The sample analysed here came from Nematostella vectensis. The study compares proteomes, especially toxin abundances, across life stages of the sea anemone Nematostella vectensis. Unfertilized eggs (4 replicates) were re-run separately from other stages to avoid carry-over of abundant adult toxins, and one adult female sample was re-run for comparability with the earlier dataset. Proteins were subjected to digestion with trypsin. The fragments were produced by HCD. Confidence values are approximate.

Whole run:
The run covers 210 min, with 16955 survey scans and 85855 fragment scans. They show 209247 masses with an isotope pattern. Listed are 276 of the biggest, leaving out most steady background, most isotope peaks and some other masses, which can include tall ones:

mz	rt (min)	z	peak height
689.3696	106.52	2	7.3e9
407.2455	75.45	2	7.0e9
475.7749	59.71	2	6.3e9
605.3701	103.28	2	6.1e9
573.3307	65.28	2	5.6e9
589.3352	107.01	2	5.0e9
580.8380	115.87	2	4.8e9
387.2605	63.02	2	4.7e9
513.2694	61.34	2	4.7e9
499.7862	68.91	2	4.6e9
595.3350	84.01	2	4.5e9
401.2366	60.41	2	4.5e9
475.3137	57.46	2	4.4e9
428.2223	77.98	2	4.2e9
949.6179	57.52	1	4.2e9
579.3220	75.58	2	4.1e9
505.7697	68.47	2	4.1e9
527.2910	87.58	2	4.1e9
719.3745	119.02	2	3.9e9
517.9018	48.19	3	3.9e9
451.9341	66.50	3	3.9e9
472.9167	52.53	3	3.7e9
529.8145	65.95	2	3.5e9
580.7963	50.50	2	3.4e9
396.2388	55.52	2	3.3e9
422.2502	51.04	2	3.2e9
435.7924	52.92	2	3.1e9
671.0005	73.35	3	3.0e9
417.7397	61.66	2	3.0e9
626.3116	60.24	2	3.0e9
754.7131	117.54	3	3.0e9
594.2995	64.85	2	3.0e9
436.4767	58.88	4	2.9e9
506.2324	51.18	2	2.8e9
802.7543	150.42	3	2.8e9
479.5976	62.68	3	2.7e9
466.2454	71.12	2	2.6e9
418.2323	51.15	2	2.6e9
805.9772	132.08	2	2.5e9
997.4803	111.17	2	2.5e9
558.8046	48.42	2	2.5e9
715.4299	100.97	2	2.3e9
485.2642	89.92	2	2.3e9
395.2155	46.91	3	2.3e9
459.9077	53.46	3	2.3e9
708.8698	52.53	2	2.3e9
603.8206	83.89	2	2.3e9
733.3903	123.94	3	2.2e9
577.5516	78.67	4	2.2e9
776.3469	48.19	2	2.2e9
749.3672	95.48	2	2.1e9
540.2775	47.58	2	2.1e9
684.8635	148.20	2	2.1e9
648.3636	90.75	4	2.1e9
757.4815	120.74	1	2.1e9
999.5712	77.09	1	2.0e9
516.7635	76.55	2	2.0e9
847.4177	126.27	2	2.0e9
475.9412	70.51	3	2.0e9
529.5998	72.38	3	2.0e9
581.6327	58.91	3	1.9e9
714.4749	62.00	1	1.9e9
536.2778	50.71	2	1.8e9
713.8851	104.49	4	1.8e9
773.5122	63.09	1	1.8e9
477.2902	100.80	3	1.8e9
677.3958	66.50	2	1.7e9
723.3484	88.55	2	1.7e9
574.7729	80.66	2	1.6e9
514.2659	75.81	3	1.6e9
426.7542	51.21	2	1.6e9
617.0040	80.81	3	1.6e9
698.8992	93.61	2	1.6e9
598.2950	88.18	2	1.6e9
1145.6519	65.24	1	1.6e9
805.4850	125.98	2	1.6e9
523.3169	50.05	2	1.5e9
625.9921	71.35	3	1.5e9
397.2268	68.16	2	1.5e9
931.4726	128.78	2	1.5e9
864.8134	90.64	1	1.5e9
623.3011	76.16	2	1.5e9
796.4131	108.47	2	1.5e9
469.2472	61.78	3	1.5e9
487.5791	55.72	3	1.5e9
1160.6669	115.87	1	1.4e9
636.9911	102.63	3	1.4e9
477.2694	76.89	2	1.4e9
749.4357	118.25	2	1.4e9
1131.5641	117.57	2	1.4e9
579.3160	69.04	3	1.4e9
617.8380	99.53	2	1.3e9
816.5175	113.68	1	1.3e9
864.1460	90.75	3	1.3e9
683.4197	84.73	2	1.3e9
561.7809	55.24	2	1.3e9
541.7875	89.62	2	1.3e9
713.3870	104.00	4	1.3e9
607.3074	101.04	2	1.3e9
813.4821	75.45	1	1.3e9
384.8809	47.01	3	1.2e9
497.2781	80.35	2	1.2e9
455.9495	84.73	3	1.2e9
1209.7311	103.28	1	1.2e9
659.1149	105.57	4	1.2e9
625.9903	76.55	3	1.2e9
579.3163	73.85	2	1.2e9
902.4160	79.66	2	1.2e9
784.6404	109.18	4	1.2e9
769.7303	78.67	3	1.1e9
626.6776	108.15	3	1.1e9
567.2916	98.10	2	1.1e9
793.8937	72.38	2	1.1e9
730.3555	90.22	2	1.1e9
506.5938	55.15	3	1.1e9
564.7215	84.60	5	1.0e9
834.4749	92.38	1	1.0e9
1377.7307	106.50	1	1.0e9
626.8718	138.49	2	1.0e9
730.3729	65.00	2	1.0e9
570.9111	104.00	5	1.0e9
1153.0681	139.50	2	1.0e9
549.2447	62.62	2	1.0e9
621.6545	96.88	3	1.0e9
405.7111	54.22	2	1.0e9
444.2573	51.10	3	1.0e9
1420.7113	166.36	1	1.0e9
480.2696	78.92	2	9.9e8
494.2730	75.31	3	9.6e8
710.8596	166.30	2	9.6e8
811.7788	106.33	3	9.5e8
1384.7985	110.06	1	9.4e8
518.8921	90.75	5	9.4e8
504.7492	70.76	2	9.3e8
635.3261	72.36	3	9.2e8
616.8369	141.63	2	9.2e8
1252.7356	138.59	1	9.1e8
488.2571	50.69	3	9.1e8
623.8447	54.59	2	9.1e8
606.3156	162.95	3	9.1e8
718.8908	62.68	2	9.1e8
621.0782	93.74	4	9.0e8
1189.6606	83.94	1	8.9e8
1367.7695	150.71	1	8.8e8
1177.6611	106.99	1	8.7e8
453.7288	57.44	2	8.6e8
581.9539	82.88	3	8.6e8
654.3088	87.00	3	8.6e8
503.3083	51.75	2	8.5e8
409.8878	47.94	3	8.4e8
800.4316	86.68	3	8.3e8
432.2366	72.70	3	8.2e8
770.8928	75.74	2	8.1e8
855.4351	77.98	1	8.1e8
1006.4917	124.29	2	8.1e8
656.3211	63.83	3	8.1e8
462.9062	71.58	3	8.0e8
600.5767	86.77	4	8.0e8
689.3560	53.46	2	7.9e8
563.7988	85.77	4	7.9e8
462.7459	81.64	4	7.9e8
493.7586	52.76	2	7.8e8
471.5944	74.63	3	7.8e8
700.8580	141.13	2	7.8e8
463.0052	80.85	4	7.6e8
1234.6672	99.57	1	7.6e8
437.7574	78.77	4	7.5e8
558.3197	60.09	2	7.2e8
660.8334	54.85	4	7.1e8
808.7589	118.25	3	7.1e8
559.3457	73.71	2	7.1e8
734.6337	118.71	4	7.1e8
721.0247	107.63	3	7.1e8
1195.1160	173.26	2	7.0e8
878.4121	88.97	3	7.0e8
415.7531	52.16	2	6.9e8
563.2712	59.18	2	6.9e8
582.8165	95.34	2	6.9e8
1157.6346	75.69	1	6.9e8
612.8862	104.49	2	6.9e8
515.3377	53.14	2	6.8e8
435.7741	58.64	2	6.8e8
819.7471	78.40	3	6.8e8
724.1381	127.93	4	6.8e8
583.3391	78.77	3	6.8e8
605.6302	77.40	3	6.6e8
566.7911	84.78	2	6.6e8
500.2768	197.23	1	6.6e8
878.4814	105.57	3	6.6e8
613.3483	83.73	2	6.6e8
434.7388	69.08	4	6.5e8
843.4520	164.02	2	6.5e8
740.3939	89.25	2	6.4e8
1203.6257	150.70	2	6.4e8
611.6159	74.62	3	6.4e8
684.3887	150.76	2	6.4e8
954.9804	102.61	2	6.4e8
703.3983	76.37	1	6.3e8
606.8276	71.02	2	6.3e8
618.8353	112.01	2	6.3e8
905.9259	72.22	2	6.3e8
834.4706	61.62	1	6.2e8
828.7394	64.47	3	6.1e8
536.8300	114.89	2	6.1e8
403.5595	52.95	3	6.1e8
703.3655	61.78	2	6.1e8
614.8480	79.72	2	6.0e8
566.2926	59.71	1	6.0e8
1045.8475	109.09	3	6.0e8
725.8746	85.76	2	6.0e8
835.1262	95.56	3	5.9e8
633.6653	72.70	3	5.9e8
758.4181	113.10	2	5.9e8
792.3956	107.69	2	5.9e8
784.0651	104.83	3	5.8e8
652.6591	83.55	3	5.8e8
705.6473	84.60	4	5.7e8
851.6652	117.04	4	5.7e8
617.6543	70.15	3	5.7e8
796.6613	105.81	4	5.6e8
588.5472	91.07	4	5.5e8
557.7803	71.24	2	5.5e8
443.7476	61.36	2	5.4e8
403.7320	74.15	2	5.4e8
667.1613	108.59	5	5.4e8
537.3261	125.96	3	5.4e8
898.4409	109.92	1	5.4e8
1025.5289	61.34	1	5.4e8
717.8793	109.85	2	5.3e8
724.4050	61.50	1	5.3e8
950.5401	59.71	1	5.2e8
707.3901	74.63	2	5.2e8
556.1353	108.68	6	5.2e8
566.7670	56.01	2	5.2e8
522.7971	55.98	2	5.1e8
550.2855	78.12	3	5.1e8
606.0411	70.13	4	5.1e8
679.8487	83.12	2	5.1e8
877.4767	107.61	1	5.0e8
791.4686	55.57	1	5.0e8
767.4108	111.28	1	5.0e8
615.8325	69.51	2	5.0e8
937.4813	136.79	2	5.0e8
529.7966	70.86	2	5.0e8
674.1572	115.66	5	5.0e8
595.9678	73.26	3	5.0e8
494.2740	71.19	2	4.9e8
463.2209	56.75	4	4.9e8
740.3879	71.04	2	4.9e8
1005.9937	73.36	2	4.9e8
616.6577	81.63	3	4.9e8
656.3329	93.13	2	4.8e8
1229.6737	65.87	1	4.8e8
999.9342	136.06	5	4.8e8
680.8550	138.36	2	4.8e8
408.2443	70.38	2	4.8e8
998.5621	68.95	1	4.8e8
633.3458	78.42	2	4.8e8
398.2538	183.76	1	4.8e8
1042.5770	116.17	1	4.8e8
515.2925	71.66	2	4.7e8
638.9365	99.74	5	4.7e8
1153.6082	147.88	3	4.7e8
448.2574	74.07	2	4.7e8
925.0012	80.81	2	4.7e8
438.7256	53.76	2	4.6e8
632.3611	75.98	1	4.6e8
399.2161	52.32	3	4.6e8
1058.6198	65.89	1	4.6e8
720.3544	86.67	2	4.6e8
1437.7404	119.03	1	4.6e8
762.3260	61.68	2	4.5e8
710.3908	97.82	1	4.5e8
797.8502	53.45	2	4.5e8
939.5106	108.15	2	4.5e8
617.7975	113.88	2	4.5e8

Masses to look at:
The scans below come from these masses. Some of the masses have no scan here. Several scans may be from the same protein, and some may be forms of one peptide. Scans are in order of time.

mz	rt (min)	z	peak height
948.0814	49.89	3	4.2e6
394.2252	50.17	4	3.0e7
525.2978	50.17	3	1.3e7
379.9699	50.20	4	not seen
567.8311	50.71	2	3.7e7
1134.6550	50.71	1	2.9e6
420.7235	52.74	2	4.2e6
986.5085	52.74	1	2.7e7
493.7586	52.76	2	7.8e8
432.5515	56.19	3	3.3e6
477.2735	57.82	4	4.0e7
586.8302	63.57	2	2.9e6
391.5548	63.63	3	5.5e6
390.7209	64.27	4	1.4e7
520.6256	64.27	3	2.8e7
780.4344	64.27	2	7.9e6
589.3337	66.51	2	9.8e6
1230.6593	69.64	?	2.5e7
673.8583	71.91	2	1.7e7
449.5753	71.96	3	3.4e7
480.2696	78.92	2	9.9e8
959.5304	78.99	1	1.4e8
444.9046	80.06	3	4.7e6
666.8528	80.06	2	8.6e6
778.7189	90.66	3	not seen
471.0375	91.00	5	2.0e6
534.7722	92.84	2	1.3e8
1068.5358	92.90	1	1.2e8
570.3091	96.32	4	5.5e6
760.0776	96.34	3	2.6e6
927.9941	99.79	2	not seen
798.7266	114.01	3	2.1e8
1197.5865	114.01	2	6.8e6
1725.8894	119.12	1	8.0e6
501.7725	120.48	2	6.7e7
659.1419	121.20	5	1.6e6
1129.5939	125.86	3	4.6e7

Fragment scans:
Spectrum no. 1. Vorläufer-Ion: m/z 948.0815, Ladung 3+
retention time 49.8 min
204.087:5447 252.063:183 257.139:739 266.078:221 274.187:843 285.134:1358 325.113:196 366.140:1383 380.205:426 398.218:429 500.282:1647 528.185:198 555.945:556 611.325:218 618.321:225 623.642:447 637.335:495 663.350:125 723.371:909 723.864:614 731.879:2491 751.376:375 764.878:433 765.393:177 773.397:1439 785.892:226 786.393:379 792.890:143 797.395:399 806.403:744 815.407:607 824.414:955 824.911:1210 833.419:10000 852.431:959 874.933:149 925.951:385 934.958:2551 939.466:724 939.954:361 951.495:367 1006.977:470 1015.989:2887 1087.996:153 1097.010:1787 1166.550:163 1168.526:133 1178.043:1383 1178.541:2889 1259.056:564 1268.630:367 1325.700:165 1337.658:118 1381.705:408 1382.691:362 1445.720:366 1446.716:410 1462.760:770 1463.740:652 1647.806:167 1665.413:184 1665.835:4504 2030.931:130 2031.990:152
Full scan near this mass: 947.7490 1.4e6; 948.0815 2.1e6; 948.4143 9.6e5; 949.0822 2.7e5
Call: HFIN[Glycan:HexNAc2Hex6]VTNHPEVR via the M+1 peak - 90%
Assignments:
- HexNAc, 204.087
- a2, 257.139
- y2, 274.187
- b2, 285.134
- HexHexNAc, 366.140
- b3-H2O, 380.205
- b3, 398.218
- y4, 500.282
- Hex2HexNAc, 528.185
- Y1+++, 555.945
- b5, 611.325
- Y2+++, 623.642
- y5, 637.335
- y11++, 663.350
- Y0++, 731.879
- y6, 751.376
- Y1++, 833.419
- y7, 852.431
- Y2++, 934.958
- y8, 951.495
- Y3++, 1015.989
- Y4++, 1097.010
- Y5++, 1178.043
- Y5++ 13C, 1178.541
- y11, 1325.700
- Y0, 1462.760
- Y1, 1665.835

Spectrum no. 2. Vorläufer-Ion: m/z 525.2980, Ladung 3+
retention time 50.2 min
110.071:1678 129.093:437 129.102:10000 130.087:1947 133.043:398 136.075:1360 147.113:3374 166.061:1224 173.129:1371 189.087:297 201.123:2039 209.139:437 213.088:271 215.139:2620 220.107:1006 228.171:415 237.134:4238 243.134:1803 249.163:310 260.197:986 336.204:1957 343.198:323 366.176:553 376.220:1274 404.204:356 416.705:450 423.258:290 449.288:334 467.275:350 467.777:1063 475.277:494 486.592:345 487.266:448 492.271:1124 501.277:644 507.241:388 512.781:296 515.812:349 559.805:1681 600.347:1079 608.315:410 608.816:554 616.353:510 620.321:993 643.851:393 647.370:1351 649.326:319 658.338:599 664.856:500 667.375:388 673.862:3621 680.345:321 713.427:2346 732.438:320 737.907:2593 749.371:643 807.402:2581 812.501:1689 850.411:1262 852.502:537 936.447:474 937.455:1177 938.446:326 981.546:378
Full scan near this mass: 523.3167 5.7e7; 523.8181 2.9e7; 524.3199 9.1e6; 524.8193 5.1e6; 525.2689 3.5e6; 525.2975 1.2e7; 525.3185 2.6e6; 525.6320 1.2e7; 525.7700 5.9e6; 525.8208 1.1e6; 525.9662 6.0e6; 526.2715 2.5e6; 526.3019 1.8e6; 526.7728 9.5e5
Call: VKDIHEK[Carbamidomethyl]IMYIK - 65%; VKDIHEKIM[Carbamidomethyl]YIK - 5%
Assignments, assuming the first:
- immonium H, 110.071
- y1-H2O, 129.102
- y1-NH3, 130.087
- immonium Y, 136.075
- y1, 147.113
- b2, 228.171
- y2, 260.197
- b3, 343.198
- internal DIH, 366.176
- y3, 423.258
- y11+++, 492.271
- y8++, 559.805
- y9++, 616.353
- y10-H2O++, 664.856
- y10++, 673.862
- y11++, 737.907
- y6, 852.502
- y7, 981.546

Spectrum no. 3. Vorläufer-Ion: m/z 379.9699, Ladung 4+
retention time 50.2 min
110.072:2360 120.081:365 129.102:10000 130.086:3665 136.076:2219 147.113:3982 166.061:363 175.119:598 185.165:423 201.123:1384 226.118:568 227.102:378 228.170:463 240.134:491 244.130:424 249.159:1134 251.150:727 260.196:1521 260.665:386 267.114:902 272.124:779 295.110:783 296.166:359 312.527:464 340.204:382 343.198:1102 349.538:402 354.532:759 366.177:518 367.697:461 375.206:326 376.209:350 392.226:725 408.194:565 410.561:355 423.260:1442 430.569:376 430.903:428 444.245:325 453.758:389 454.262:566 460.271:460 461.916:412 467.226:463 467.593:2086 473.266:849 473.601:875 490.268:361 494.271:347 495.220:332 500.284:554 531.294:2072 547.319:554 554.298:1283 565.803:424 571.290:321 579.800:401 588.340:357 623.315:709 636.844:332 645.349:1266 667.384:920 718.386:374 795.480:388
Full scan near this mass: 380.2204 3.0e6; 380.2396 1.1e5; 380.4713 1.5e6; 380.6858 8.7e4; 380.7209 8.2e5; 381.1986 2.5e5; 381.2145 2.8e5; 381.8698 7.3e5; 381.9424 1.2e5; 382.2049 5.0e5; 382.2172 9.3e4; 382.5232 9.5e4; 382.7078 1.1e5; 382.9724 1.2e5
Call: VKDIHEKIMYIK - 99%
Assignments:
- immonium H, 110.072
- y1-H2O, 129.102
- y1-NH3, 130.086
- immonium Y, 136.076
- y1, 147.113
- b2, 228.170
- internal KD, 244.130
- internal IH, 251.150
- y2, 260.196
- internal MY-CO, 267.114
- internal MY, 295.110
- b3, 343.198
- y8+++, 354.532
- internal DIH, 366.177
- y9+++, 392.226
- internal IMY, 408.194
- y3, 423.260
- y10+++, 430.569
- y10+++ 13C, 430.903
- y7-H2O++, 453.758
- y11+++, 473.266
- y11+++ 13C, 473.601
- internal KDIH, 494.271
- internal DIHE, 495.220
- y8++, 531.294
- y4, 554.298
- y10++, 645.349
- y5, 667.384
- y6, 795.480

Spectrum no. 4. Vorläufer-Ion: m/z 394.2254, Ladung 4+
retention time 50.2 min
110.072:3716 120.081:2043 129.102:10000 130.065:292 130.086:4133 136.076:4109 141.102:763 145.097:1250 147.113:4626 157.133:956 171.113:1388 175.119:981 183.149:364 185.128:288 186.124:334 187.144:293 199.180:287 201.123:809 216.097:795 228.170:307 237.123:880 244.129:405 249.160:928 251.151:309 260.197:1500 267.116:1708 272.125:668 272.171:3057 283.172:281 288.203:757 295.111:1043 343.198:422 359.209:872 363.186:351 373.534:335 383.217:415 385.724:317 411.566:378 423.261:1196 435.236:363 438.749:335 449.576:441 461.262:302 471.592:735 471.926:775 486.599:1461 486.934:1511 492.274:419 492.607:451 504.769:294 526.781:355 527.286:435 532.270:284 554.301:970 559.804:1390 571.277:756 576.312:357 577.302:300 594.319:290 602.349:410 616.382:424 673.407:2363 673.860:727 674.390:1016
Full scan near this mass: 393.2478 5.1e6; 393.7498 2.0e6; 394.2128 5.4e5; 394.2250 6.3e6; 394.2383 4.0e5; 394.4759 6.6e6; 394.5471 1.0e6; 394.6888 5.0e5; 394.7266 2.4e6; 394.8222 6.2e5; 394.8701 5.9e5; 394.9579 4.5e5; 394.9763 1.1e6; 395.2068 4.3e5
Call: VKDIH[Carbamidomethyl]EKIMYIK - 40%; VKDIHEK[Carbamidomethyl]IMYIK - 30%; VKDIHE[Carbamidomethyl]KIMYIK - 5%
Assignments, assuming the first:
- immonium H, 110.072
- y1-H2O, 129.102
- y1-NH3, 130.086
- immonium Y, 136.076
- y1, 147.113
- b2, 228.170
- y2, 260.197
- b3, 343.198
- y3, 423.261
- y10+++, 449.576
- y11+++, 492.274
- y11+++ 13C, 492.607
- y4, 554.301
- y8++, 559.804
- b9++, 576.312
- y10++, 673.860

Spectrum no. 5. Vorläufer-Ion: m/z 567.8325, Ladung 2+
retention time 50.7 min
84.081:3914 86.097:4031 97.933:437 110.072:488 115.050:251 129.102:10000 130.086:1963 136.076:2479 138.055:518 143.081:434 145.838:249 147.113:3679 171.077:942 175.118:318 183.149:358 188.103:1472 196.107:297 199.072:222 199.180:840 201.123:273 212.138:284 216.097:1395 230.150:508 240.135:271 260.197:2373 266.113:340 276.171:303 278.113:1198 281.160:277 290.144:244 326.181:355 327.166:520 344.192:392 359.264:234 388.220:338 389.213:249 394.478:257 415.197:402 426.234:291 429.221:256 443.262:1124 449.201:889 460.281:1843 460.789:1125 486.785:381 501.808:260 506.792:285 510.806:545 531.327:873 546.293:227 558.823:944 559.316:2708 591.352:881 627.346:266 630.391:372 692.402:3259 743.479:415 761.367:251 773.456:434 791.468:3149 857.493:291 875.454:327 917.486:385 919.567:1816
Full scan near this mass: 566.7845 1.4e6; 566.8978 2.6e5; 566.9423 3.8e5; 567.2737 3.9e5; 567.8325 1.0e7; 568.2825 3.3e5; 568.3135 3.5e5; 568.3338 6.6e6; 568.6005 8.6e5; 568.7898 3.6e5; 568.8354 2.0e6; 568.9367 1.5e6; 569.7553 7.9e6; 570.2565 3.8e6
Call: NTKVTMTVLK - 99%
Assignments:
- immonium K-NH3, 84.081
- immonium L/I, 86.097
- y1-H2O, 129.102
- y1-NH3, 130.086
- y1, 147.113
- a2, 188.103
- b2-NH3, 199.072
- internal VT, 201.123
- internal TK-H2O, 212.138
- b2, 216.097
- internal TK, 230.150
- y2, 260.197
- b3-H2O, 326.181
- b3-NH3, 327.166
- b3, 344.192
- y3, 359.264
- b4-NH3, 426.234
- b4, 443.262
- y8++, 460.281
- y9-H2O++, 501.808
- y9++, 510.806
- parent-H2O++, 558.823
- parent-NH3++, 559.316
- y5, 591.352
- y6, 692.402
- y7-H2O, 773.456
- y7, 791.468
- y8, 919.567

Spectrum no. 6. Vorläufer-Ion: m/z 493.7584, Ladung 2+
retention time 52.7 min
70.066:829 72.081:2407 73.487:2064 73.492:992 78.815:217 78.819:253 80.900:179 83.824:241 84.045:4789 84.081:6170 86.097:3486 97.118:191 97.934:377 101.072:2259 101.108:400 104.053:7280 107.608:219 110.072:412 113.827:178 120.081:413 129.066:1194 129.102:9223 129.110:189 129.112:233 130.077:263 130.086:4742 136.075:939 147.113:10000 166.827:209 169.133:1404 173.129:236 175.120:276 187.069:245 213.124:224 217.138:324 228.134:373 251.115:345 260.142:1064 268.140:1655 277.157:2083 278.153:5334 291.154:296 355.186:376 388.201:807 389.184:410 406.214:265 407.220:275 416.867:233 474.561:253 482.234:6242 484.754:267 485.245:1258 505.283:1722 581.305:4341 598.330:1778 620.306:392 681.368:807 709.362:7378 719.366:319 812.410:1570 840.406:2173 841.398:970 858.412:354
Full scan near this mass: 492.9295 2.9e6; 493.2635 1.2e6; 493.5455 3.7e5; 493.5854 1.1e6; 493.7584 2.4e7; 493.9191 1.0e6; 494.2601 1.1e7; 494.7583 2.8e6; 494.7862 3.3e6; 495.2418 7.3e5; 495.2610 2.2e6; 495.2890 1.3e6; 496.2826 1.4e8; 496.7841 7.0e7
Call: [Gln->pyro-Glu]-QRVDVQMK - 99%
Assignments:
- immonium V, 72.081
- a1, 84.045
- immonium K-NH3, 84.081
- immonium Q, 101.072
- immonium K, 101.108
- immonium M, 104.053
- y1-H2O, 129.102
- immonium R, 129.112
- y1-NH3, 130.086
- y1, 147.113
- internal VQ, 228.134
- b2-NH3, 251.115
- y2-H2O, 260.142
- b2, 268.140
- y2, 278.153
- b5++, 291.154
- b6++, 355.186
- y3-H2O, 388.201
- y3-NH3, 389.184
- y3, 406.214
- b4, 482.234
- parent-H2O++, 484.754
- parent-NH3++, 485.245
- y4, 505.283
- b5, 581.305
- y5, 620.306
- a6, 681.368
- b6, 709.362
- y6, 719.366
- a7, 812.410
- b7, 840.406

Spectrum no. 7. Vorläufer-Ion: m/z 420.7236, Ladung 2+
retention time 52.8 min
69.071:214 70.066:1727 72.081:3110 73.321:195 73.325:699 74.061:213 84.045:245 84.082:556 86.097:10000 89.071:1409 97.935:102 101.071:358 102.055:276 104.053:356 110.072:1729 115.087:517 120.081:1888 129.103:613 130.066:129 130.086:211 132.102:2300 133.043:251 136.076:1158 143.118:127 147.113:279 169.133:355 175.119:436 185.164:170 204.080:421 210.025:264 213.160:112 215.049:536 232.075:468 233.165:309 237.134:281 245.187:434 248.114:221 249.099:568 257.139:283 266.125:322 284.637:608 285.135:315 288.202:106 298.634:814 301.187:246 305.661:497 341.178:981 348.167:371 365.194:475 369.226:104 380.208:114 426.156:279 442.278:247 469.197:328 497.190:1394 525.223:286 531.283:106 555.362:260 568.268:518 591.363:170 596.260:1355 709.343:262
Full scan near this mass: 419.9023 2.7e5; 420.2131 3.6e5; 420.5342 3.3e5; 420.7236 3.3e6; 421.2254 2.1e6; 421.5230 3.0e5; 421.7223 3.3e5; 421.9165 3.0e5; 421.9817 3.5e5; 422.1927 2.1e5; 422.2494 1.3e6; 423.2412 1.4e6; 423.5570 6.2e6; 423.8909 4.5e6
Call: AC[Carbamidomethyl]QHVIL - 75%
Assignments:
- immonium V, 72.081
- immonium Q-NH3, 84.045
- immonium L/I, 86.097
- immonium Q, 101.071
- immonium H, 110.072
- y1, 132.102
- immonium C(cam), 133.043
- internal VI-CO, 185.164
- a2, 204.080
- internal VI, 213.160
- b2, 232.075
- internal HV, 237.134
- y2, 245.187
- b4++, 249.099
- internal QH, 266.125
- b5++, 298.634
- internal QHV, 365.194
- internal C[Carbamidomethyl]QH, 426.156
- a4, 469.197
- b4, 497.190
- internal C[Carbamidomethyl]QHV, 525.223
- a5, 568.268
- b5, 596.260
- b6, 709.343

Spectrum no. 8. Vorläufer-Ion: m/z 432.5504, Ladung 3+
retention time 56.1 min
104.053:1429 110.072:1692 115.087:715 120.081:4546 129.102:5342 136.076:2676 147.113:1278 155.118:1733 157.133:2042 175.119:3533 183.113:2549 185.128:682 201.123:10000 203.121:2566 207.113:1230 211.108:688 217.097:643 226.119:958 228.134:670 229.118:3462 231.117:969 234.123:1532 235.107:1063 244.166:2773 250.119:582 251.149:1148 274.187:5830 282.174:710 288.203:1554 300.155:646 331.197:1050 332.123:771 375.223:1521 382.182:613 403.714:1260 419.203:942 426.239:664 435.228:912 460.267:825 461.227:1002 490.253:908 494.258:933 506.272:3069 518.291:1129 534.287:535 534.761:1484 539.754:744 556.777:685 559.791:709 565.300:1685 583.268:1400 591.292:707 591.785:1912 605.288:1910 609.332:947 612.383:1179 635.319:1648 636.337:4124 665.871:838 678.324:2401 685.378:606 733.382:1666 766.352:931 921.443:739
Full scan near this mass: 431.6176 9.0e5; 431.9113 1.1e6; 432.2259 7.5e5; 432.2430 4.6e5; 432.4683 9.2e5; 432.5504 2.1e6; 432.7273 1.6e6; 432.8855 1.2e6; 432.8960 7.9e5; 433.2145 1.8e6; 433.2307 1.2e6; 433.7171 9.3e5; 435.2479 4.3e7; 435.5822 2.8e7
Call: LNFDKC[Carbamidomethyl]TELR - 99%
Assignments:
- immonium F, 120.081
- y1, 175.119
- b2-NH3, 211.108
- b2, 228.134
- y2, 288.203
- y6++, 403.714
- y7++, 461.227
- y4, 518.291
- y8++, 534.761
- y9-NH3++, 583.268
- y9++, 591.785
- y5, 678.324
- y7, 921.443

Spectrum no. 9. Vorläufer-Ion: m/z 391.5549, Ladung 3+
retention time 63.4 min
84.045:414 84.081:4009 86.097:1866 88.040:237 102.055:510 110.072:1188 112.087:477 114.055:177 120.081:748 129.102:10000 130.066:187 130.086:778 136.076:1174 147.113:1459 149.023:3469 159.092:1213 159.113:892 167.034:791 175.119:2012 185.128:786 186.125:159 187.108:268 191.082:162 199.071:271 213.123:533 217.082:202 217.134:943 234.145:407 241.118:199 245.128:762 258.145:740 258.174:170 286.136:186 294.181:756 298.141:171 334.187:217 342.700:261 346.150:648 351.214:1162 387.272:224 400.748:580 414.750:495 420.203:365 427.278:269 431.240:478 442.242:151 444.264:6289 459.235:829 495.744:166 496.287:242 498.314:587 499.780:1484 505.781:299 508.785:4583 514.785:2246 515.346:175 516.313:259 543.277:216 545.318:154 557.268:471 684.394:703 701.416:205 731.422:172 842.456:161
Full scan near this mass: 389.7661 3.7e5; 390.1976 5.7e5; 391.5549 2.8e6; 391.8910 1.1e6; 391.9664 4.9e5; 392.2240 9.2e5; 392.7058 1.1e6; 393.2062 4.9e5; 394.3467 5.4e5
Call: [Carbamidomethyl]-VESVWALRR - 85%
Assignments:
- immonium E-H2O, 84.045
- immonium L/I, 86.097
- immonium E, 102.055
- immonium R-NH3, 112.087
- a1, 129.102
- immonium W, 159.092
- internal SV-CO, 159.113
- y1, 175.119
- internal AL, 185.128
- internal SV, 187.108
- internal ES-H2O, 199.071
- internal ES, 217.082
- a2, 258.145
- y4++, 258.174
- b2, 286.136
- y5-NH3++, 342.700
- y5++, 351.214
- y6++, 400.748
- y3-NH3, 427.278
- y7++, 444.264
- y4-NH3, 498.314
- y8++, 508.785
- y4, 515.346
- y5-NH3, 684.394
- y5, 701.416

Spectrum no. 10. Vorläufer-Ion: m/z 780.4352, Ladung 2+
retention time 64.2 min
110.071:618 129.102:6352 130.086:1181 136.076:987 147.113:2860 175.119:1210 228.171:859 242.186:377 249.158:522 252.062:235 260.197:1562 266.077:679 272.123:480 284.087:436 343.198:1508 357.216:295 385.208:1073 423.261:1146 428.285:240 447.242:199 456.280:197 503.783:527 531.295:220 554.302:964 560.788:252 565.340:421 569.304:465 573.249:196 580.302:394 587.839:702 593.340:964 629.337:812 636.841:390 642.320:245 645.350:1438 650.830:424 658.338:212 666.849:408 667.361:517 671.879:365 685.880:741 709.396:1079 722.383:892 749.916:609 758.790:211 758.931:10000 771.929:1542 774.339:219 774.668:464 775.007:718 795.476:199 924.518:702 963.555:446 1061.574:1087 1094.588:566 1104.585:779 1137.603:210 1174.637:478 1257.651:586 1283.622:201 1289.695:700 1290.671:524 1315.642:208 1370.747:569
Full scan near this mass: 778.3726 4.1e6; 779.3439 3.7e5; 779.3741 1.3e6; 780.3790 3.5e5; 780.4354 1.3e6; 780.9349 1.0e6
Compared with scan 3, this peptide measures about 43.01 Da heavier. Shared peaks include that scan's y1, y2, y3, y4, y6, y8++ and y10++.
Call: [Carbamyl]-VKDIHEKIMYIK - 85%
Assignments:
- immonium H, 110.071
- y1-H2O, 129.102
- y1-NH3, 130.086
- immonium Y, 136.076
- y1, 147.113
- y2-H2O, 242.186
- y2, 260.197
- y3, 423.261
- b7++, 447.242
- b8++, 503.783
- y8++, 531.295
- y4, 554.302
- b9-NH3++, 560.788
- b9++, 569.304
- y9++, 587.839
- y10-NH3++, 636.841
- b10-NH3++, 642.320
- y10++, 645.350
- b10++, 650.830
- y11++, 709.396
- parent-NH3++, 771.929
- y6, 795.476
- y7, 924.518
- y8, 1061.574
- b9, 1137.603
- b10-NH3, 1283.622
- y10, 1289.695

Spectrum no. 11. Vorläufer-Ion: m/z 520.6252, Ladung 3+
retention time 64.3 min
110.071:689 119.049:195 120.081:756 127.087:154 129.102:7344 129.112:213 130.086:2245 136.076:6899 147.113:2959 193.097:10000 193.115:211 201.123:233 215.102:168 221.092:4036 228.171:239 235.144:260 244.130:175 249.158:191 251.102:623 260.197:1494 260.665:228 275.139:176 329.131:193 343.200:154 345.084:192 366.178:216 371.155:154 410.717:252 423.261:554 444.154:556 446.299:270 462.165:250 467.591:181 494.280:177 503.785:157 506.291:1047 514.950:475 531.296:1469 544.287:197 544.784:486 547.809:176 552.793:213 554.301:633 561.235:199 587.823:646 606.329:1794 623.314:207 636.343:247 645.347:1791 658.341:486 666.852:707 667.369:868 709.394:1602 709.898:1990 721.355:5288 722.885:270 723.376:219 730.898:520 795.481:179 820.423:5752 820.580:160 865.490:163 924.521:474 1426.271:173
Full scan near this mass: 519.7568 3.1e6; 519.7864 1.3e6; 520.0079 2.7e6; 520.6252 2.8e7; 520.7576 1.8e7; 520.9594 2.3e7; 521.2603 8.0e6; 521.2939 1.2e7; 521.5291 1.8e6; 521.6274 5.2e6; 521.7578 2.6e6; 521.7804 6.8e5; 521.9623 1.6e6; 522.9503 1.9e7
Call: none found

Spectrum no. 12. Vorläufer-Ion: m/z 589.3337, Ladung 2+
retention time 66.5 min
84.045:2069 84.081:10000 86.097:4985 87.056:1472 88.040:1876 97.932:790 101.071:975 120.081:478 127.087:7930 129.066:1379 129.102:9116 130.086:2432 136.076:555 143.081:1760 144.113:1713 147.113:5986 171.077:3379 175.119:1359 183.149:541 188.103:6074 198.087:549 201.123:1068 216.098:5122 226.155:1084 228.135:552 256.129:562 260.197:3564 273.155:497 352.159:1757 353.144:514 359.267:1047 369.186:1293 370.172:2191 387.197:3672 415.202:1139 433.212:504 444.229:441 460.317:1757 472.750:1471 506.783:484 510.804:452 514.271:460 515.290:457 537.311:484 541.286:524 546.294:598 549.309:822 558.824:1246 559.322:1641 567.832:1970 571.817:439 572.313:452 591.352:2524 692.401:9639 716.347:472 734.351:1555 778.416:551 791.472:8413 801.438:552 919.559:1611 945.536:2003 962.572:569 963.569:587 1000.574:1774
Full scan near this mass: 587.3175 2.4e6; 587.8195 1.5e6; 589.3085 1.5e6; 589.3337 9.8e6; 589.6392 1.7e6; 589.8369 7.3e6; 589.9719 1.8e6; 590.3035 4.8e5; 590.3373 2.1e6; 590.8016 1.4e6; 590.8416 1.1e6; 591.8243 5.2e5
Compared with scan 5, this peptide measures about 43.00 Da heavier. Recurring here: that scan's b2, y1, y2, y3, y5, y6 and y7. Shifted by that mass: scan 5's b3 to 387.197, y8 to 962.572.
Call: NTK[Carbamyl]VTMTVLK - 90%
Assignments:
- immonium K-NH3, 84.081
- immonium L/I, 86.097
- a1, 87.056
- y1-H2O, 129.102
- y1-NH3, 130.086
- y1, 147.113
- a2, 188.103
- b2-H2O, 198.087
- internal VT, 201.123
- b2, 216.098
- y2, 260.197
- internal TK[Carbamyl], 273.155
- y3, 359.267
- b3-H2O, 369.186
- b3-NH3, 370.172
- b3, 387.197
- internal VTMT, 433.212
- y4, 460.317
- y5, 591.352
- y6, 692.401
- y7, 791.472
- y8-NH3, 945.536
- y8, 962.572
- y8 13C, 963.569

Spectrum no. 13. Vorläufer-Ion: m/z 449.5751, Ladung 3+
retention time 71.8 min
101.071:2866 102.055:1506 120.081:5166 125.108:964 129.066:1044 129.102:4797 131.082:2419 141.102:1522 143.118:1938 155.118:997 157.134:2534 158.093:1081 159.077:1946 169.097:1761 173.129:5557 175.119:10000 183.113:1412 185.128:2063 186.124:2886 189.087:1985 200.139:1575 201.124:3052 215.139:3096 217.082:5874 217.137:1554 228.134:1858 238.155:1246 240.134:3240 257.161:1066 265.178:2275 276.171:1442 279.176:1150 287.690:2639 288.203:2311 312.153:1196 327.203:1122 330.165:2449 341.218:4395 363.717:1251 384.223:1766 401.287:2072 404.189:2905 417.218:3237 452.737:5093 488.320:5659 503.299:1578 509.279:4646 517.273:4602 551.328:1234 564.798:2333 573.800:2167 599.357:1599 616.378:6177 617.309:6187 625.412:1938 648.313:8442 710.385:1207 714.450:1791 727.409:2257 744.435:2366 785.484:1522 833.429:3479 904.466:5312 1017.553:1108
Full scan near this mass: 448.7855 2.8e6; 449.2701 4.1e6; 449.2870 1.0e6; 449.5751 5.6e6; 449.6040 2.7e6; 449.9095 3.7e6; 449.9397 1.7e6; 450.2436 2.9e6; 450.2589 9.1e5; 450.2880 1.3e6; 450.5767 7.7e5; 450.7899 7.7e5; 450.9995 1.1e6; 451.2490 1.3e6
Call: LSEIAK[Carbamidomethyl]MLNDR - 90%
Assignments:
- immonium E, 102.055
- internal IA-CO, 157.134
- y1-NH3, 158.093
- a2, 173.129
- y1, 175.119
- b2-H2O, 183.113
- internal IA, 185.128
- internal SE-CO, 189.087
- internal LN-CO, 200.139
- b2, 201.124
- internal SE, 217.082
- internal LN, 228.134
- internal AK[Carbamidomethyl], 257.161
- b3-H2O, 312.153
- b3, 330.165
- y3, 404.189
- y6++, 417.218
- y7++, 452.737
- y8++, 509.279
- y4, 517.273
- y9-H2O++, 564.798
- y9++, 573.800
- y5, 648.313
- y6, 833.429
- y7, 904.466
- y8, 1017.553

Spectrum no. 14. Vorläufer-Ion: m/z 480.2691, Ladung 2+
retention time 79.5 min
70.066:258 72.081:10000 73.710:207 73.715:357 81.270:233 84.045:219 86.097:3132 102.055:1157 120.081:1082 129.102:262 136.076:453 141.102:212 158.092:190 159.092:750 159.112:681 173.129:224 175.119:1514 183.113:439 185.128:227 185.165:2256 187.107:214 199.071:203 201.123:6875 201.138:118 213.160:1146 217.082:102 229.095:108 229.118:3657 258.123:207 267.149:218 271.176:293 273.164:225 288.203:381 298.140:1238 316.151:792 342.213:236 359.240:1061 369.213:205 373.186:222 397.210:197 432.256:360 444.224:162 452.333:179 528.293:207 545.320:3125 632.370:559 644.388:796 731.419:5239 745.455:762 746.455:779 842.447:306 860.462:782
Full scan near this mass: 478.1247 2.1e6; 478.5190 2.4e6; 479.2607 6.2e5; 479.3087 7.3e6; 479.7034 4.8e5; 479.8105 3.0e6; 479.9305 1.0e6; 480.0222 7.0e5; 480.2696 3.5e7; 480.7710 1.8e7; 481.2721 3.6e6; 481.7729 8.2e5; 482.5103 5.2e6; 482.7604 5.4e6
Call: VESVWALR - 99%
Assignments:
- immonium V, 72.081
- immonium E-H2O, 84.045
- immonium L/I, 86.097
- immonium E, 102.055
- y1-NH3, 158.092
- immonium W, 159.092
- internal SV-CO, 159.112
- y1, 175.119
- internal AL, 185.128
- internal SV, 187.107
- internal ES-H2O, 199.071
- a2, 201.123
- internal ES, 217.082
- b2, 229.118
- internal WA, 258.123
- y2-NH3, 271.176
- y4++, 273.164
- y2, 288.203
- b3-H2O, 298.140
- b3, 316.151
- y3-NH3, 342.213
- y3, 359.240
- internal SVW, 373.186
- b4-H2O, 397.210
- internal SVWA, 444.224
- y4-NH3, 528.293
- y4, 545.320
- y5, 644.388
- y6, 731.419
- y7-H2O, 842.447
- y7, 860.462

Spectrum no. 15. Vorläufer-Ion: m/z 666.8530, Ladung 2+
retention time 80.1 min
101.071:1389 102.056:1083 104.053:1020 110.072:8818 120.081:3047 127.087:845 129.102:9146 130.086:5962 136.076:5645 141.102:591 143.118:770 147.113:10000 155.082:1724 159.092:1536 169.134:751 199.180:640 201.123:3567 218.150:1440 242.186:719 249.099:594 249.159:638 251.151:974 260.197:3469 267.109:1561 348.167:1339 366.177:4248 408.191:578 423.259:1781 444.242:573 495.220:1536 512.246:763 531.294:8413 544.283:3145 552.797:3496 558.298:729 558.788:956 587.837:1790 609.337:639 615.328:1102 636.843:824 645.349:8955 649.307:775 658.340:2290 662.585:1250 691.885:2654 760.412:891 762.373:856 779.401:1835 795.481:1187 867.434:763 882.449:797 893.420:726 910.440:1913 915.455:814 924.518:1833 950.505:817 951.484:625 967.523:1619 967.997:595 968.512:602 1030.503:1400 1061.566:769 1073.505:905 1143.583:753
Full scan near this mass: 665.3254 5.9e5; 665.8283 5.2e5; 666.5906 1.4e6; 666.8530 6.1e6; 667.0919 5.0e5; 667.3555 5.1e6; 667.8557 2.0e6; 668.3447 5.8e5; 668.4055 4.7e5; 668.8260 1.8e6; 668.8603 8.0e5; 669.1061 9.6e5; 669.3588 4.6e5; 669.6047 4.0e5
Relative to scan 10, this peptide measures about 227.16 Da lighter. The peaks in common include that scan's y1, y2 and y3. Shifted by that mass: that scan's b9 to 910.440 (b7 here).
Call: DIHEK[Carbamyl]IMYIK - 85%
Assignments:
- immonium E, 102.056
- immonium M, 104.053
- immonium H, 110.072
- y1-H2O, 129.102
- y1-NH3, 130.086
- immonium Y, 136.076
- y1, 147.113
- a2, 201.123
- y2-H2O, 242.186
- internal HE-H2O, 249.099
- internal IH, 251.151
- y2, 260.197
- internal HE, 267.109
- b3-H2O, 348.167
- b3, 366.177
- internal IMY, 408.191
- y3, 423.259
- b4, 495.220
- y8-NH3++, 544.283
- y8++, 552.797
- y9++, 609.337
- parent-NH3++, 658.340
- b6-NH3, 762.373
- b6, 779.401
- a7, 882.449
- b7-NH3, 893.420
- b7, 910.440
- y7-NH3, 950.505
- y7, 967.523
- b8, 1073.505

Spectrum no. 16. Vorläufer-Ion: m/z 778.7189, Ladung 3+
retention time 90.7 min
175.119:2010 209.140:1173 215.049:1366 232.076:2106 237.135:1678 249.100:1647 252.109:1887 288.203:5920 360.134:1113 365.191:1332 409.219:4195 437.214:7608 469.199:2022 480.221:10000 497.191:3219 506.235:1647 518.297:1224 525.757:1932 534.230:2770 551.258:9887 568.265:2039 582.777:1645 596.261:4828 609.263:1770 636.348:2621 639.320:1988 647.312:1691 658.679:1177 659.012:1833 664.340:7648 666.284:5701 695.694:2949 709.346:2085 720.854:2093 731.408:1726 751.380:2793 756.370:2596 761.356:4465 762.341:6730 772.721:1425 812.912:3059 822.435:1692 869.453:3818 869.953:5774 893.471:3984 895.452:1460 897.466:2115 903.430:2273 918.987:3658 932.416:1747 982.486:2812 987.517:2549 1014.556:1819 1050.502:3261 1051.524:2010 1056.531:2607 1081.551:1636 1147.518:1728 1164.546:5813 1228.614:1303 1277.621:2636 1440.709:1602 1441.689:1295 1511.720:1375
Against scan 8, this peptide measures about 1038.51 Da heavier. The peaks in common include scan 8's y1, y2 and y4.
Call: AC[Carbamidomethyl]QHVILAYLN[Ammonia-loss]FDKC[Carbamidomethyl]TELR - 70%
Assignments:
- y1, 175.119
- b2, 232.076
- b4++, 249.100
- y2, 288.203
- b3, 360.134
- internal QHV, 365.191
- a4, 469.199
- b4, 497.191
- y4, 518.297
- y8-H2O++, 525.757
- a5, 568.265
- b5, 596.261
- y16+++, 659.012
- b6, 709.346
- parent-H2O+++, 772.721
- b7, 822.435
- y14++, 869.953
- b8, 893.471
- y7-H2O, 903.430
- y8-H2O, 1050.502
- b9, 1056.531
- y9-H2O, 1147.518
- y11, 1441.689
- b13-NH3, 1511.720

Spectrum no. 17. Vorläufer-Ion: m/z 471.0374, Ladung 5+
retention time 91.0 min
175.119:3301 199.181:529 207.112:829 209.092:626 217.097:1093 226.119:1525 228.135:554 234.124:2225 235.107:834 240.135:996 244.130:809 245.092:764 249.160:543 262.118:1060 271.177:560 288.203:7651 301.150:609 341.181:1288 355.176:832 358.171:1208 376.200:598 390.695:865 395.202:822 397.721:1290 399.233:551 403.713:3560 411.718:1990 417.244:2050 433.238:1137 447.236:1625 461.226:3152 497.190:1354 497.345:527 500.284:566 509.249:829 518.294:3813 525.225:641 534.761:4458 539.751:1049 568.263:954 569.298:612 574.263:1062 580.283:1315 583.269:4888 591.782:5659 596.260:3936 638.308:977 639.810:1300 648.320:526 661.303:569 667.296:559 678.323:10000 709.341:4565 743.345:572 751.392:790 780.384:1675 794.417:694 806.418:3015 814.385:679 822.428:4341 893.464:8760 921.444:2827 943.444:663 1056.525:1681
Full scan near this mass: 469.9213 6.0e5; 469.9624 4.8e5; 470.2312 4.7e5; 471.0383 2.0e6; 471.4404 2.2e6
Compared with scan 8, this peptide measures about 1055.52 Da heavier. The peaks in common include that scan's y2, y4, y5, y6++, y7, y7++, y8++ and y9++.
Call: AC[Carbamidomethyl]QHVILAYLNFDKC[Carbamidomethyl]TELR - 99%
Assignments:
- y1, 175.119
- internal AY-CO, 207.112
- internal LN, 228.135
- internal NF-CO, 234.124
- internal AY, 235.107
- internal DK, 244.130
- internal NF, 262.118
- y2-NH3, 271.177
- y2, 288.203
- b6++, 355.176
- y6-NH3++, 395.202
- y3-H2O, 399.233
- y6++, 403.713
- b7++, 411.718
- y3, 417.244
- b8++, 447.236
- y7++, 461.226
- b4, 497.190
- y4-H2O, 500.284
- y4, 518.294
- internal C[Carbamidomethyl]QHV, 525.225
- y8++, 534.761
- a5, 568.263
- y9-NH3++, 583.269
- y9++, 591.782
- b5, 596.260
- y10-NH3++, 639.810
- y10++, 648.320
- y5, 678.323
- b6, 709.341
- y6, 806.418
- b7, 822.428
- b8, 893.464
- y7, 921.444
- b9, 1056.525

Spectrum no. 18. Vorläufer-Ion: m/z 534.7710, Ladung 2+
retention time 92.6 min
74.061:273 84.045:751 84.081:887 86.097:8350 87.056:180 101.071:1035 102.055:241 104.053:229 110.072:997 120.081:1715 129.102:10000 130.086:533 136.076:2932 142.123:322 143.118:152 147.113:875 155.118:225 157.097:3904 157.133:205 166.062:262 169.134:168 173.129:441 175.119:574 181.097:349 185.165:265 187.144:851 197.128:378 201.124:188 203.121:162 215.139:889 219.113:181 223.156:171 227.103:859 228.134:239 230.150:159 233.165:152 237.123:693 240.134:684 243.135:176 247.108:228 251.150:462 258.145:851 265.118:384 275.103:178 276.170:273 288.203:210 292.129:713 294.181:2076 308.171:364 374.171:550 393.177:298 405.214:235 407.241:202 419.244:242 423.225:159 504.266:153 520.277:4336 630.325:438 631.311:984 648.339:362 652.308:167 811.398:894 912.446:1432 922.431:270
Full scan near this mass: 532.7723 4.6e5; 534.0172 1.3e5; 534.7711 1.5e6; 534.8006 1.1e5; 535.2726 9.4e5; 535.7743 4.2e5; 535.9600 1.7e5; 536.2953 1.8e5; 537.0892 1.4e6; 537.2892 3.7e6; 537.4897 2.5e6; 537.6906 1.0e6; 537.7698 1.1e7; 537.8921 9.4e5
Call: [Carbamyl]-ITYQPEFK - 90%
Assignments:
- immonium T, 74.061
- immonium E-H2O, 84.045
- immonium K-NH3, 84.081
- immonium L/I, 86.097
- immonium Q, 101.071
- immonium E, 102.055
- immonium F, 120.081
- a1, 129.102
- y1-NH3, 130.086
- immonium Y, 136.076
- y1, 147.113
- b1, 157.097
- internal PE, 227.103
- a2, 230.150
- internal TY-CO, 237.123
- b2-H2O, 240.134
- internal TY-H2O, 247.108
- b2, 258.145
- internal TY, 265.118
- y2-H2O, 276.170
- internal YQ, 292.129
- y2, 294.181
- internal PEF, 374.171
- internal TYQ, 393.177
- y3-H2O, 405.214
- y3, 423.225
- y4, 520.277
- y5-H2O, 630.325
- y5-NH3, 631.311
- y5, 648.339
- y6, 811.398
- y7, 912.446
- b7, 922.431

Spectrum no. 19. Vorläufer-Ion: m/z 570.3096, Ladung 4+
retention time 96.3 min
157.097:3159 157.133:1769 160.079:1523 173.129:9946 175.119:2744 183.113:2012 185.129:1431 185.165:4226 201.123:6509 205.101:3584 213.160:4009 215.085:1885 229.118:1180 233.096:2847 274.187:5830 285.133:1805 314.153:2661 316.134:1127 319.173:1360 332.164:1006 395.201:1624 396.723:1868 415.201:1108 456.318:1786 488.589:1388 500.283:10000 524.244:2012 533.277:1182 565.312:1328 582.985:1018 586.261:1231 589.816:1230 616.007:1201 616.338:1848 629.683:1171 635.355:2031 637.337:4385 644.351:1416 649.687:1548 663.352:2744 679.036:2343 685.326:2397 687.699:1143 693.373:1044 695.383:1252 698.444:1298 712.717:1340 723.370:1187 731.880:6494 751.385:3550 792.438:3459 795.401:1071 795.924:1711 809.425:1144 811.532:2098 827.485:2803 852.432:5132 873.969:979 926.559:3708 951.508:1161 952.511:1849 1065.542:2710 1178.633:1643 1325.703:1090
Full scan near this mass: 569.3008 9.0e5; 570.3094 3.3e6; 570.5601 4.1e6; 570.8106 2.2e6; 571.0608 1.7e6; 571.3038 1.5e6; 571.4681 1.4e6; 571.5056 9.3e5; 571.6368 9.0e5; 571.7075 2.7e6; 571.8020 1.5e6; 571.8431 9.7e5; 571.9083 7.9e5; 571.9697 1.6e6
Call: VTMTVLK[Carbamyl]HFINVTNHPEVR - 85%
Assignments:
- a2, 173.129
- y1, 175.119
- b2-H2O, 183.113
- internal VL-CO, 185.165
- b2, 201.123
- internal TM-CO, 205.101
- internal VL, 213.160
- internal TM-H2O, 215.085
- internal EV, 229.118
- internal TM, 233.096
- y2, 274.187
- internal HF, 285.133
- b3-H2O, 314.153
- y5++, 319.173
- b3, 332.164
- b4-H2O, 415.201
- y4, 500.283
- y9++, 533.277
- y14+++, 582.985
- y10++, 589.816
- y15+++, 616.007
- y15+++ 13C, 616.338
- y5, 637.337
- y16+++, 649.687
- y11++, 663.352
- y17+++, 693.373
- y12-NH3++, 723.370
- y12++, 731.880
- y6, 751.385
- y7, 852.432
- y14++, 873.969
- y8, 951.508
- y9, 1065.542
- y10, 1178.633
- y11, 1325.703

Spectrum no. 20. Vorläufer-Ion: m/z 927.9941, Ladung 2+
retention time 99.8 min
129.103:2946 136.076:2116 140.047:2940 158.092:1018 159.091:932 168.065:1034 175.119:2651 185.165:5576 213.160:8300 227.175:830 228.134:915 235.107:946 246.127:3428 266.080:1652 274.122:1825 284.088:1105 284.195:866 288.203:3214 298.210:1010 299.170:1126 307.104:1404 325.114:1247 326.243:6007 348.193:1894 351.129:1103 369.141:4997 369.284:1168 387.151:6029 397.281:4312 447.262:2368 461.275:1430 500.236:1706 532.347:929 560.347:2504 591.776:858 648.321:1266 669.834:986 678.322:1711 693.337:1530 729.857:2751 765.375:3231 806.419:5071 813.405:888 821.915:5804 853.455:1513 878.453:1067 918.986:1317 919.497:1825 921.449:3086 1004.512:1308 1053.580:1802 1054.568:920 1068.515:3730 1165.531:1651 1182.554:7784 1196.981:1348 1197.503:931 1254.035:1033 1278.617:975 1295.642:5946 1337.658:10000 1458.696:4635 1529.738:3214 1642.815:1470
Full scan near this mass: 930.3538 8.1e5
Compared with scan 17, the neutral mass is about 496.18 Da lighter. The peaks in common include scan 17's y1, y2, y5, y6, y7, y9++ and y10++. Shifted by that mass: scan 17's b6 to 213.160 (b2 here), b7 to 326.243 (b3 here), b8 to 397.281 (b4 here), b9 to 560.347 (b5 here).
Call: VILAYLNFDKC[Carbamidomethyl]TELR - 99%
Assignments:
- immonium Y, 136.076
- y1-NH3, 158.092
- y1, 175.119
- a2, 185.165
- b2, 213.160
- internal IL, 227.175
- internal LN, 228.134
- internal AY, 235.107
- y2, 288.203
- internal ILA, 298.210
- b3, 326.243
- internal LAY, 348.193
- a4, 369.284
- b4, 397.281
- internal ILAY, 461.275
- a5, 532.347
- b5, 560.347
- y9++, 591.776
- y10++, 648.321
- y5, 678.322
- y11++, 729.857
- y12++, 765.375
- y6, 806.419
- y13-NH3++, 813.405
- y13++, 821.915
- y14++, 878.453
- parent-H2O++, 918.986
- y7, 921.449
- y8, 1068.515
- y9-NH3, 1165.531
- y9, 1182.554
- y10-NH3, 1278.617
- y10, 1295.642
- y11, 1458.696
- y12, 1529.738
- y13, 1642.815

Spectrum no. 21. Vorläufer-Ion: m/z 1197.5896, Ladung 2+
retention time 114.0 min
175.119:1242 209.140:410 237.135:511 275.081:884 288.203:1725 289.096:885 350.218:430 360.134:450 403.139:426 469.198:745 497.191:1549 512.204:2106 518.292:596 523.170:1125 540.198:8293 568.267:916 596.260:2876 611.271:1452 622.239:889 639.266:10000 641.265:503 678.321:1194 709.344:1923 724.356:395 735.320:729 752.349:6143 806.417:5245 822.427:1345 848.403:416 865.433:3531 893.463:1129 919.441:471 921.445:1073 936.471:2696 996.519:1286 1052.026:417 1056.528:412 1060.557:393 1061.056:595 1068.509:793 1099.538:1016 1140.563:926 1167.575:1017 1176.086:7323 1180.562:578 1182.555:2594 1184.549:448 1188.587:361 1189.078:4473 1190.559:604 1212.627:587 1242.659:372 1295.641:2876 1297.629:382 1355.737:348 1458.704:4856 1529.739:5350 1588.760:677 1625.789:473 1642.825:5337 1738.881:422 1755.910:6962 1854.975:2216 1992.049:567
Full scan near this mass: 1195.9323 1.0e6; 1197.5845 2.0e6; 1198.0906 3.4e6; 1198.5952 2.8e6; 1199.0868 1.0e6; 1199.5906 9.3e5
Against scan 17, this peptide measures about 43.01 Da heavier. Shared peaks include that scan's y1, y2, y4, y5, y6 and y7. Moved by the same mass: that scan's b4 to 540.198, b5 to 639.266, b6 to 752.349, b7 to 865.433, b8 to 936.471.
Call: [Carbamyl]-AC[Carbamidomethyl]QHVILAYLNFDKC[Carbamidomethyl]TELR - 90%
Assignments:
- y1, 175.119
- internal HV-CO, 209.140
- internal HV, 237.135
- b2, 275.081
- y2, 288.203
- internal C[Carbamidomethyl]Q, 289.096
- internal HVI, 350.218
- b3, 403.139
- a4, 512.204
- y4, 518.292
- b4-NH3, 523.170
- b4, 540.198
- a5, 611.271
- b5-NH3, 622.239
- b5, 639.266
- y5, 678.321
- a6, 724.356
- b6-NH3, 735.320
- b6, 752.349
- y6, 806.417
- b7-NH3, 848.403
- b7, 865.433
- b8-NH3, 919.441
- y7, 921.445
- b8, 936.471
- y16++, 996.519
- y17++, 1060.557
- y17++ 13C, 1061.056
- y8, 1068.509
- b9, 1099.538
- y18++, 1140.563
- y9, 1182.555
- parent-H2O++, 1188.587
- parent-NH3++, 1189.078
- b10, 1212.627
- y10, 1295.641
- y11, 1458.704
- y12, 1529.739
- b13, 1588.760
- y13-NH3, 1625.789
- y13, 1642.825
- y14-NH3, 1738.881
- y14, 1755.910
- y15, 1854.975
- y16, 1992.049

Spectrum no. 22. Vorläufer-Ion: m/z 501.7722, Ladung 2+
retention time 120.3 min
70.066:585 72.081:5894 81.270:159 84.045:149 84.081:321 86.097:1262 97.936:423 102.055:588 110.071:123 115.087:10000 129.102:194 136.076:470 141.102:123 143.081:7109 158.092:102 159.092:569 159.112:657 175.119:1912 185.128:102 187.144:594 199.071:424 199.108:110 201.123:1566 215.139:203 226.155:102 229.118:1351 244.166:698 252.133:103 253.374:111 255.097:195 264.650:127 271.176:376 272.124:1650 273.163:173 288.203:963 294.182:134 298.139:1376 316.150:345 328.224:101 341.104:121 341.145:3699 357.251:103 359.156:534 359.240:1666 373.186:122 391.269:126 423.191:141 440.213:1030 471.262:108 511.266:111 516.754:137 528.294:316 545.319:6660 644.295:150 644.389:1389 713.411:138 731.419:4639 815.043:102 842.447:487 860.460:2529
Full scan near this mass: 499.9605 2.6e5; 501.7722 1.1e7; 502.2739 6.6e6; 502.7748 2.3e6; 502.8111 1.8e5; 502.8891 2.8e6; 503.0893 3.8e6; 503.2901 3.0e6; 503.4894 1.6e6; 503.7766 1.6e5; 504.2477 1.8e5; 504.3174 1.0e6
Compared with scan 14, the neutral mass is about 43.01 Da heavier. Recurring here: that scan's y1, y2, y3, y4, y4++, y5, y6 and y7. Moved by the same mass: scan 14's b2 to 272.124, b3 to 359.156.
Call: [Carbamyl]-VESVWALR - 85%
Assignments:
- immonium V, 72.081
- immonium E-H2O, 84.045
- immonium L/I, 86.097
- immonium E, 102.055
- a1, 115.087
- b1, 143.081
- y1-NH3, 158.092
- immonium W, 159.092
- y1, 175.119
- internal AL, 185.128
- y4-NH3++, 264.650
- y2-NH3, 271.176
- b2, 272.124
- y4++, 273.163
- y2, 288.203
- internal ESV-H2O, 298.139
- internal ESV, 316.150
- b3-H2O, 341.145
- b3, 359.156
- y3, 359.240
- internal SVW, 373.186
- b4-H2O, 440.213
- y4-NH3, 528.294
- y4, 545.319
- y5, 644.389
- y6-H2O, 713.411
- y6, 731.419
- y7-H2O, 842.447
- y7, 860.460

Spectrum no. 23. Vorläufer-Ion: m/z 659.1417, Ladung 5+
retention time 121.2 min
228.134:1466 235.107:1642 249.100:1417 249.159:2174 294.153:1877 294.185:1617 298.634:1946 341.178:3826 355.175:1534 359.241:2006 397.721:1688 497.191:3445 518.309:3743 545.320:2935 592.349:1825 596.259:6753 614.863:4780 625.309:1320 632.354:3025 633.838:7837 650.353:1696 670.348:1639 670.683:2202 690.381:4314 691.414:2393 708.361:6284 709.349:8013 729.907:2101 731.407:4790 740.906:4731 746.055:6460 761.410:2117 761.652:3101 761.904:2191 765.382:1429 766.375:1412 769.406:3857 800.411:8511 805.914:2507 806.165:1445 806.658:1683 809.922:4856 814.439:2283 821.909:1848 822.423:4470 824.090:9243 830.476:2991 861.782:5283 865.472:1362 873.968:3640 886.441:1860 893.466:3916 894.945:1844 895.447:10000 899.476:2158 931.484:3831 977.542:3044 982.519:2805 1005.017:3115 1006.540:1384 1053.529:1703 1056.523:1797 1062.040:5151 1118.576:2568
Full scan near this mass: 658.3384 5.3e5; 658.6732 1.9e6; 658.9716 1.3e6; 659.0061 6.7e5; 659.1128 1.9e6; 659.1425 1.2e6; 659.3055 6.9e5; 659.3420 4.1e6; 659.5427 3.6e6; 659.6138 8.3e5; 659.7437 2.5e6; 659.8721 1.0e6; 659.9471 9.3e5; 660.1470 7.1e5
Compared with scan 17, the neutral mass is about 940.52 Da heavier. Shared peaks include scan 17's b4, b5, b6, b6++, b7, b8 and b9. Moved by the same mass, divided by the ion's charge: that scan's y6++ to 873.968 (y14++ here), y7++ to 931.484 (y15++ here), y8++ to 1005.017 (y16++ here), y9++ to 1062.040 (y17++ here), y10++ to 1118.576 (y18++ here).
Call: AC[Carbamidomethyl]QHVILAYLNFDKC[Carbamidomethyl]TELRVESVWALR - 99%
Assignments:
- internal LN, 228.134
- internal AY, 235.107
- b4++, 249.100
- b5++, 298.634
- b6++, 355.175
- y3, 359.241
- b4, 497.191
- y4, 545.320
- b5, 596.259
- y10++, 614.863
- y16+++, 670.348
- y16+++ 13C, 670.683
- y17+++, 708.361
- b6, 709.349
- y12++, 729.907
- y18+++, 746.055
- y19+++, 800.411
- y13++, 809.922
- b7, 822.423
- y20+++, 824.090
- y21+++, 861.782
- a8, 865.472
- y14++, 873.968
- b8, 893.466
- y22+++, 899.476
- y15++, 931.484
- y16++, 1005.017
- y17-NH3++, 1053.529
- b9, 1056.523
- y17++, 1062.040
- y18++, 1118.576

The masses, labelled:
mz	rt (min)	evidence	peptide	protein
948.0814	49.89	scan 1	HFIN[Glycan:HexNAc2Hex6]VTNHPEVR via the M+1 peak	Vitellogenin (A7S177)
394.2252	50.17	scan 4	VKDIH[Carbamidomethyl]EKIMYIK (only a guess)	Vitellogenin (A7S177), if the peptide is right
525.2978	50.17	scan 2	VKDIHEK[Carbamidomethyl]IMYIK (uncertain)	Vitellogenin (A7S177), if the peptide is right
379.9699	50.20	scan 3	VKDIHEKIMYIK	Vitellogenin (A7S177)
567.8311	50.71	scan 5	NTKVTMTVLK	Vitellogenin (A7S177)
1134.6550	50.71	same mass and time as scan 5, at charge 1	NTKVTMTVLK	Vitellogenin (A7S177)
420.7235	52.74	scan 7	AC[Carbamidomethyl]QHVIL (uncertain)	Vitellogenin (A7S177), if the peptide is right
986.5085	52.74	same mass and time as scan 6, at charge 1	[Gln->pyro-Glu]-QRVDVQMK	Vitellogenin (A7S177)
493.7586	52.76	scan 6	[Gln->pyro-Glu]-QRVDVQMK	Vitellogenin (A7S177)
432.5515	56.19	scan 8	LNFDKC[Carbamidomethyl]TELR	Vitellogenin (A7S177)
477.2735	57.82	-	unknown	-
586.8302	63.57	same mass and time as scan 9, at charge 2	[Carbamidomethyl]-VESVWALRR	Vitellogenin (A7S177)
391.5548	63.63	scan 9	[Carbamidomethyl]-VESVWALRR	Vitellogenin (A7S177)
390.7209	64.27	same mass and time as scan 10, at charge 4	[Carbamyl]-VKDIHEKIMYIK	Vitellogenin (A7S177)
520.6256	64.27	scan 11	unknown	-
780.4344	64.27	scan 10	[Carbamyl]-VKDIHEKIMYIK	Vitellogenin (A7S177)
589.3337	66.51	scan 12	NTK[Carbamyl]VTMTVLK	Vitellogenin (A7S177)
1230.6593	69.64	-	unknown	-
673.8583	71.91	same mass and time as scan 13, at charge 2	LSEIAK[Carbamidomethyl]MLNDR	Vitellogenin (A7S177)
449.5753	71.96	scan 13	LSEIAK[Carbamidomethyl]MLNDR	Vitellogenin (A7S177)
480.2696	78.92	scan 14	VESVWALR	Vitellogenin (A7S177)
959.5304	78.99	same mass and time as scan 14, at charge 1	VESVWALR	Vitellogenin (A7S177)
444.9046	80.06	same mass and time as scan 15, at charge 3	DIHEK[Carbamyl]IMYIK	Vitellogenin (A7S177)
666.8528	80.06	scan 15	DIHEK[Carbamyl]IMYIK	Vitellogenin (A7S177)
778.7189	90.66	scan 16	AC[Carbamidomethyl]QHVILAYLN[Ammonia-loss]FDKC[Carbamidomethyl]TELR (uncertain)	Vitellogenin (A7S177), if the peptide is right
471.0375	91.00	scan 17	AC[Carbamidomethyl]QHVILAYLNFDKC[Carbamidomethyl]TELR	Vitellogenin (A7S177)
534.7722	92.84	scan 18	[Carbamyl]-ITYQPEFK	Vitellogenin (A7S177)
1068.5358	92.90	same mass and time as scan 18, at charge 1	[Carbamyl]-ITYQPEFK	Vitellogenin (A7S177)
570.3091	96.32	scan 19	VTMTVLK[Carbamyl]HFINVTNHPEVR	Vitellogenin (A7S177)
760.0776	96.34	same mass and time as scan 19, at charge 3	VTMTVLK[Carbamyl]HFINVTNHPEVR	Vitellogenin (A7S177)
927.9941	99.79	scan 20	VILAYLNFDKC[Carbamidomethyl]TELR	Vitellogenin (A7S177)
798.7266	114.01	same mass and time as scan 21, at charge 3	[Carbamyl]-AC[Carbamidomethyl]QHVILAYLNFDKC[Carbamidomethyl]TELR	Vitellogenin (A7S177)
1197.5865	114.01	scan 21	[Carbamyl]-AC[Carbamidomethyl]QHVILAYLNFDKC[Carbamidomethyl]TELR	Vitellogenin (A7S177)
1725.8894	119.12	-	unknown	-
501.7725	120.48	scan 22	[Carbamyl]-VESVWALR	Vitellogenin (A7S177)
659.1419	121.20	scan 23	AC[Carbamidomethyl]QHVILAYLNFDKC[Carbamidomethyl]TELRVESVWALR	Vitellogenin (A7S177)
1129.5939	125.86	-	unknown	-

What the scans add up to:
- Scans 1, 3, 5, 6, 8, 9, 10, 12, 13, 14, 15, 17, 18, 19, 20, 21, 22 and 23: 14 peptides of Vitellogenin (NEMVEDRAFT_v1g205229, A7S177). These scans cover residues 527-553, 557-568, 577-604 and 610-631 of its 1488 residues. Scans 2, 4, 7 and 16 may belong here too.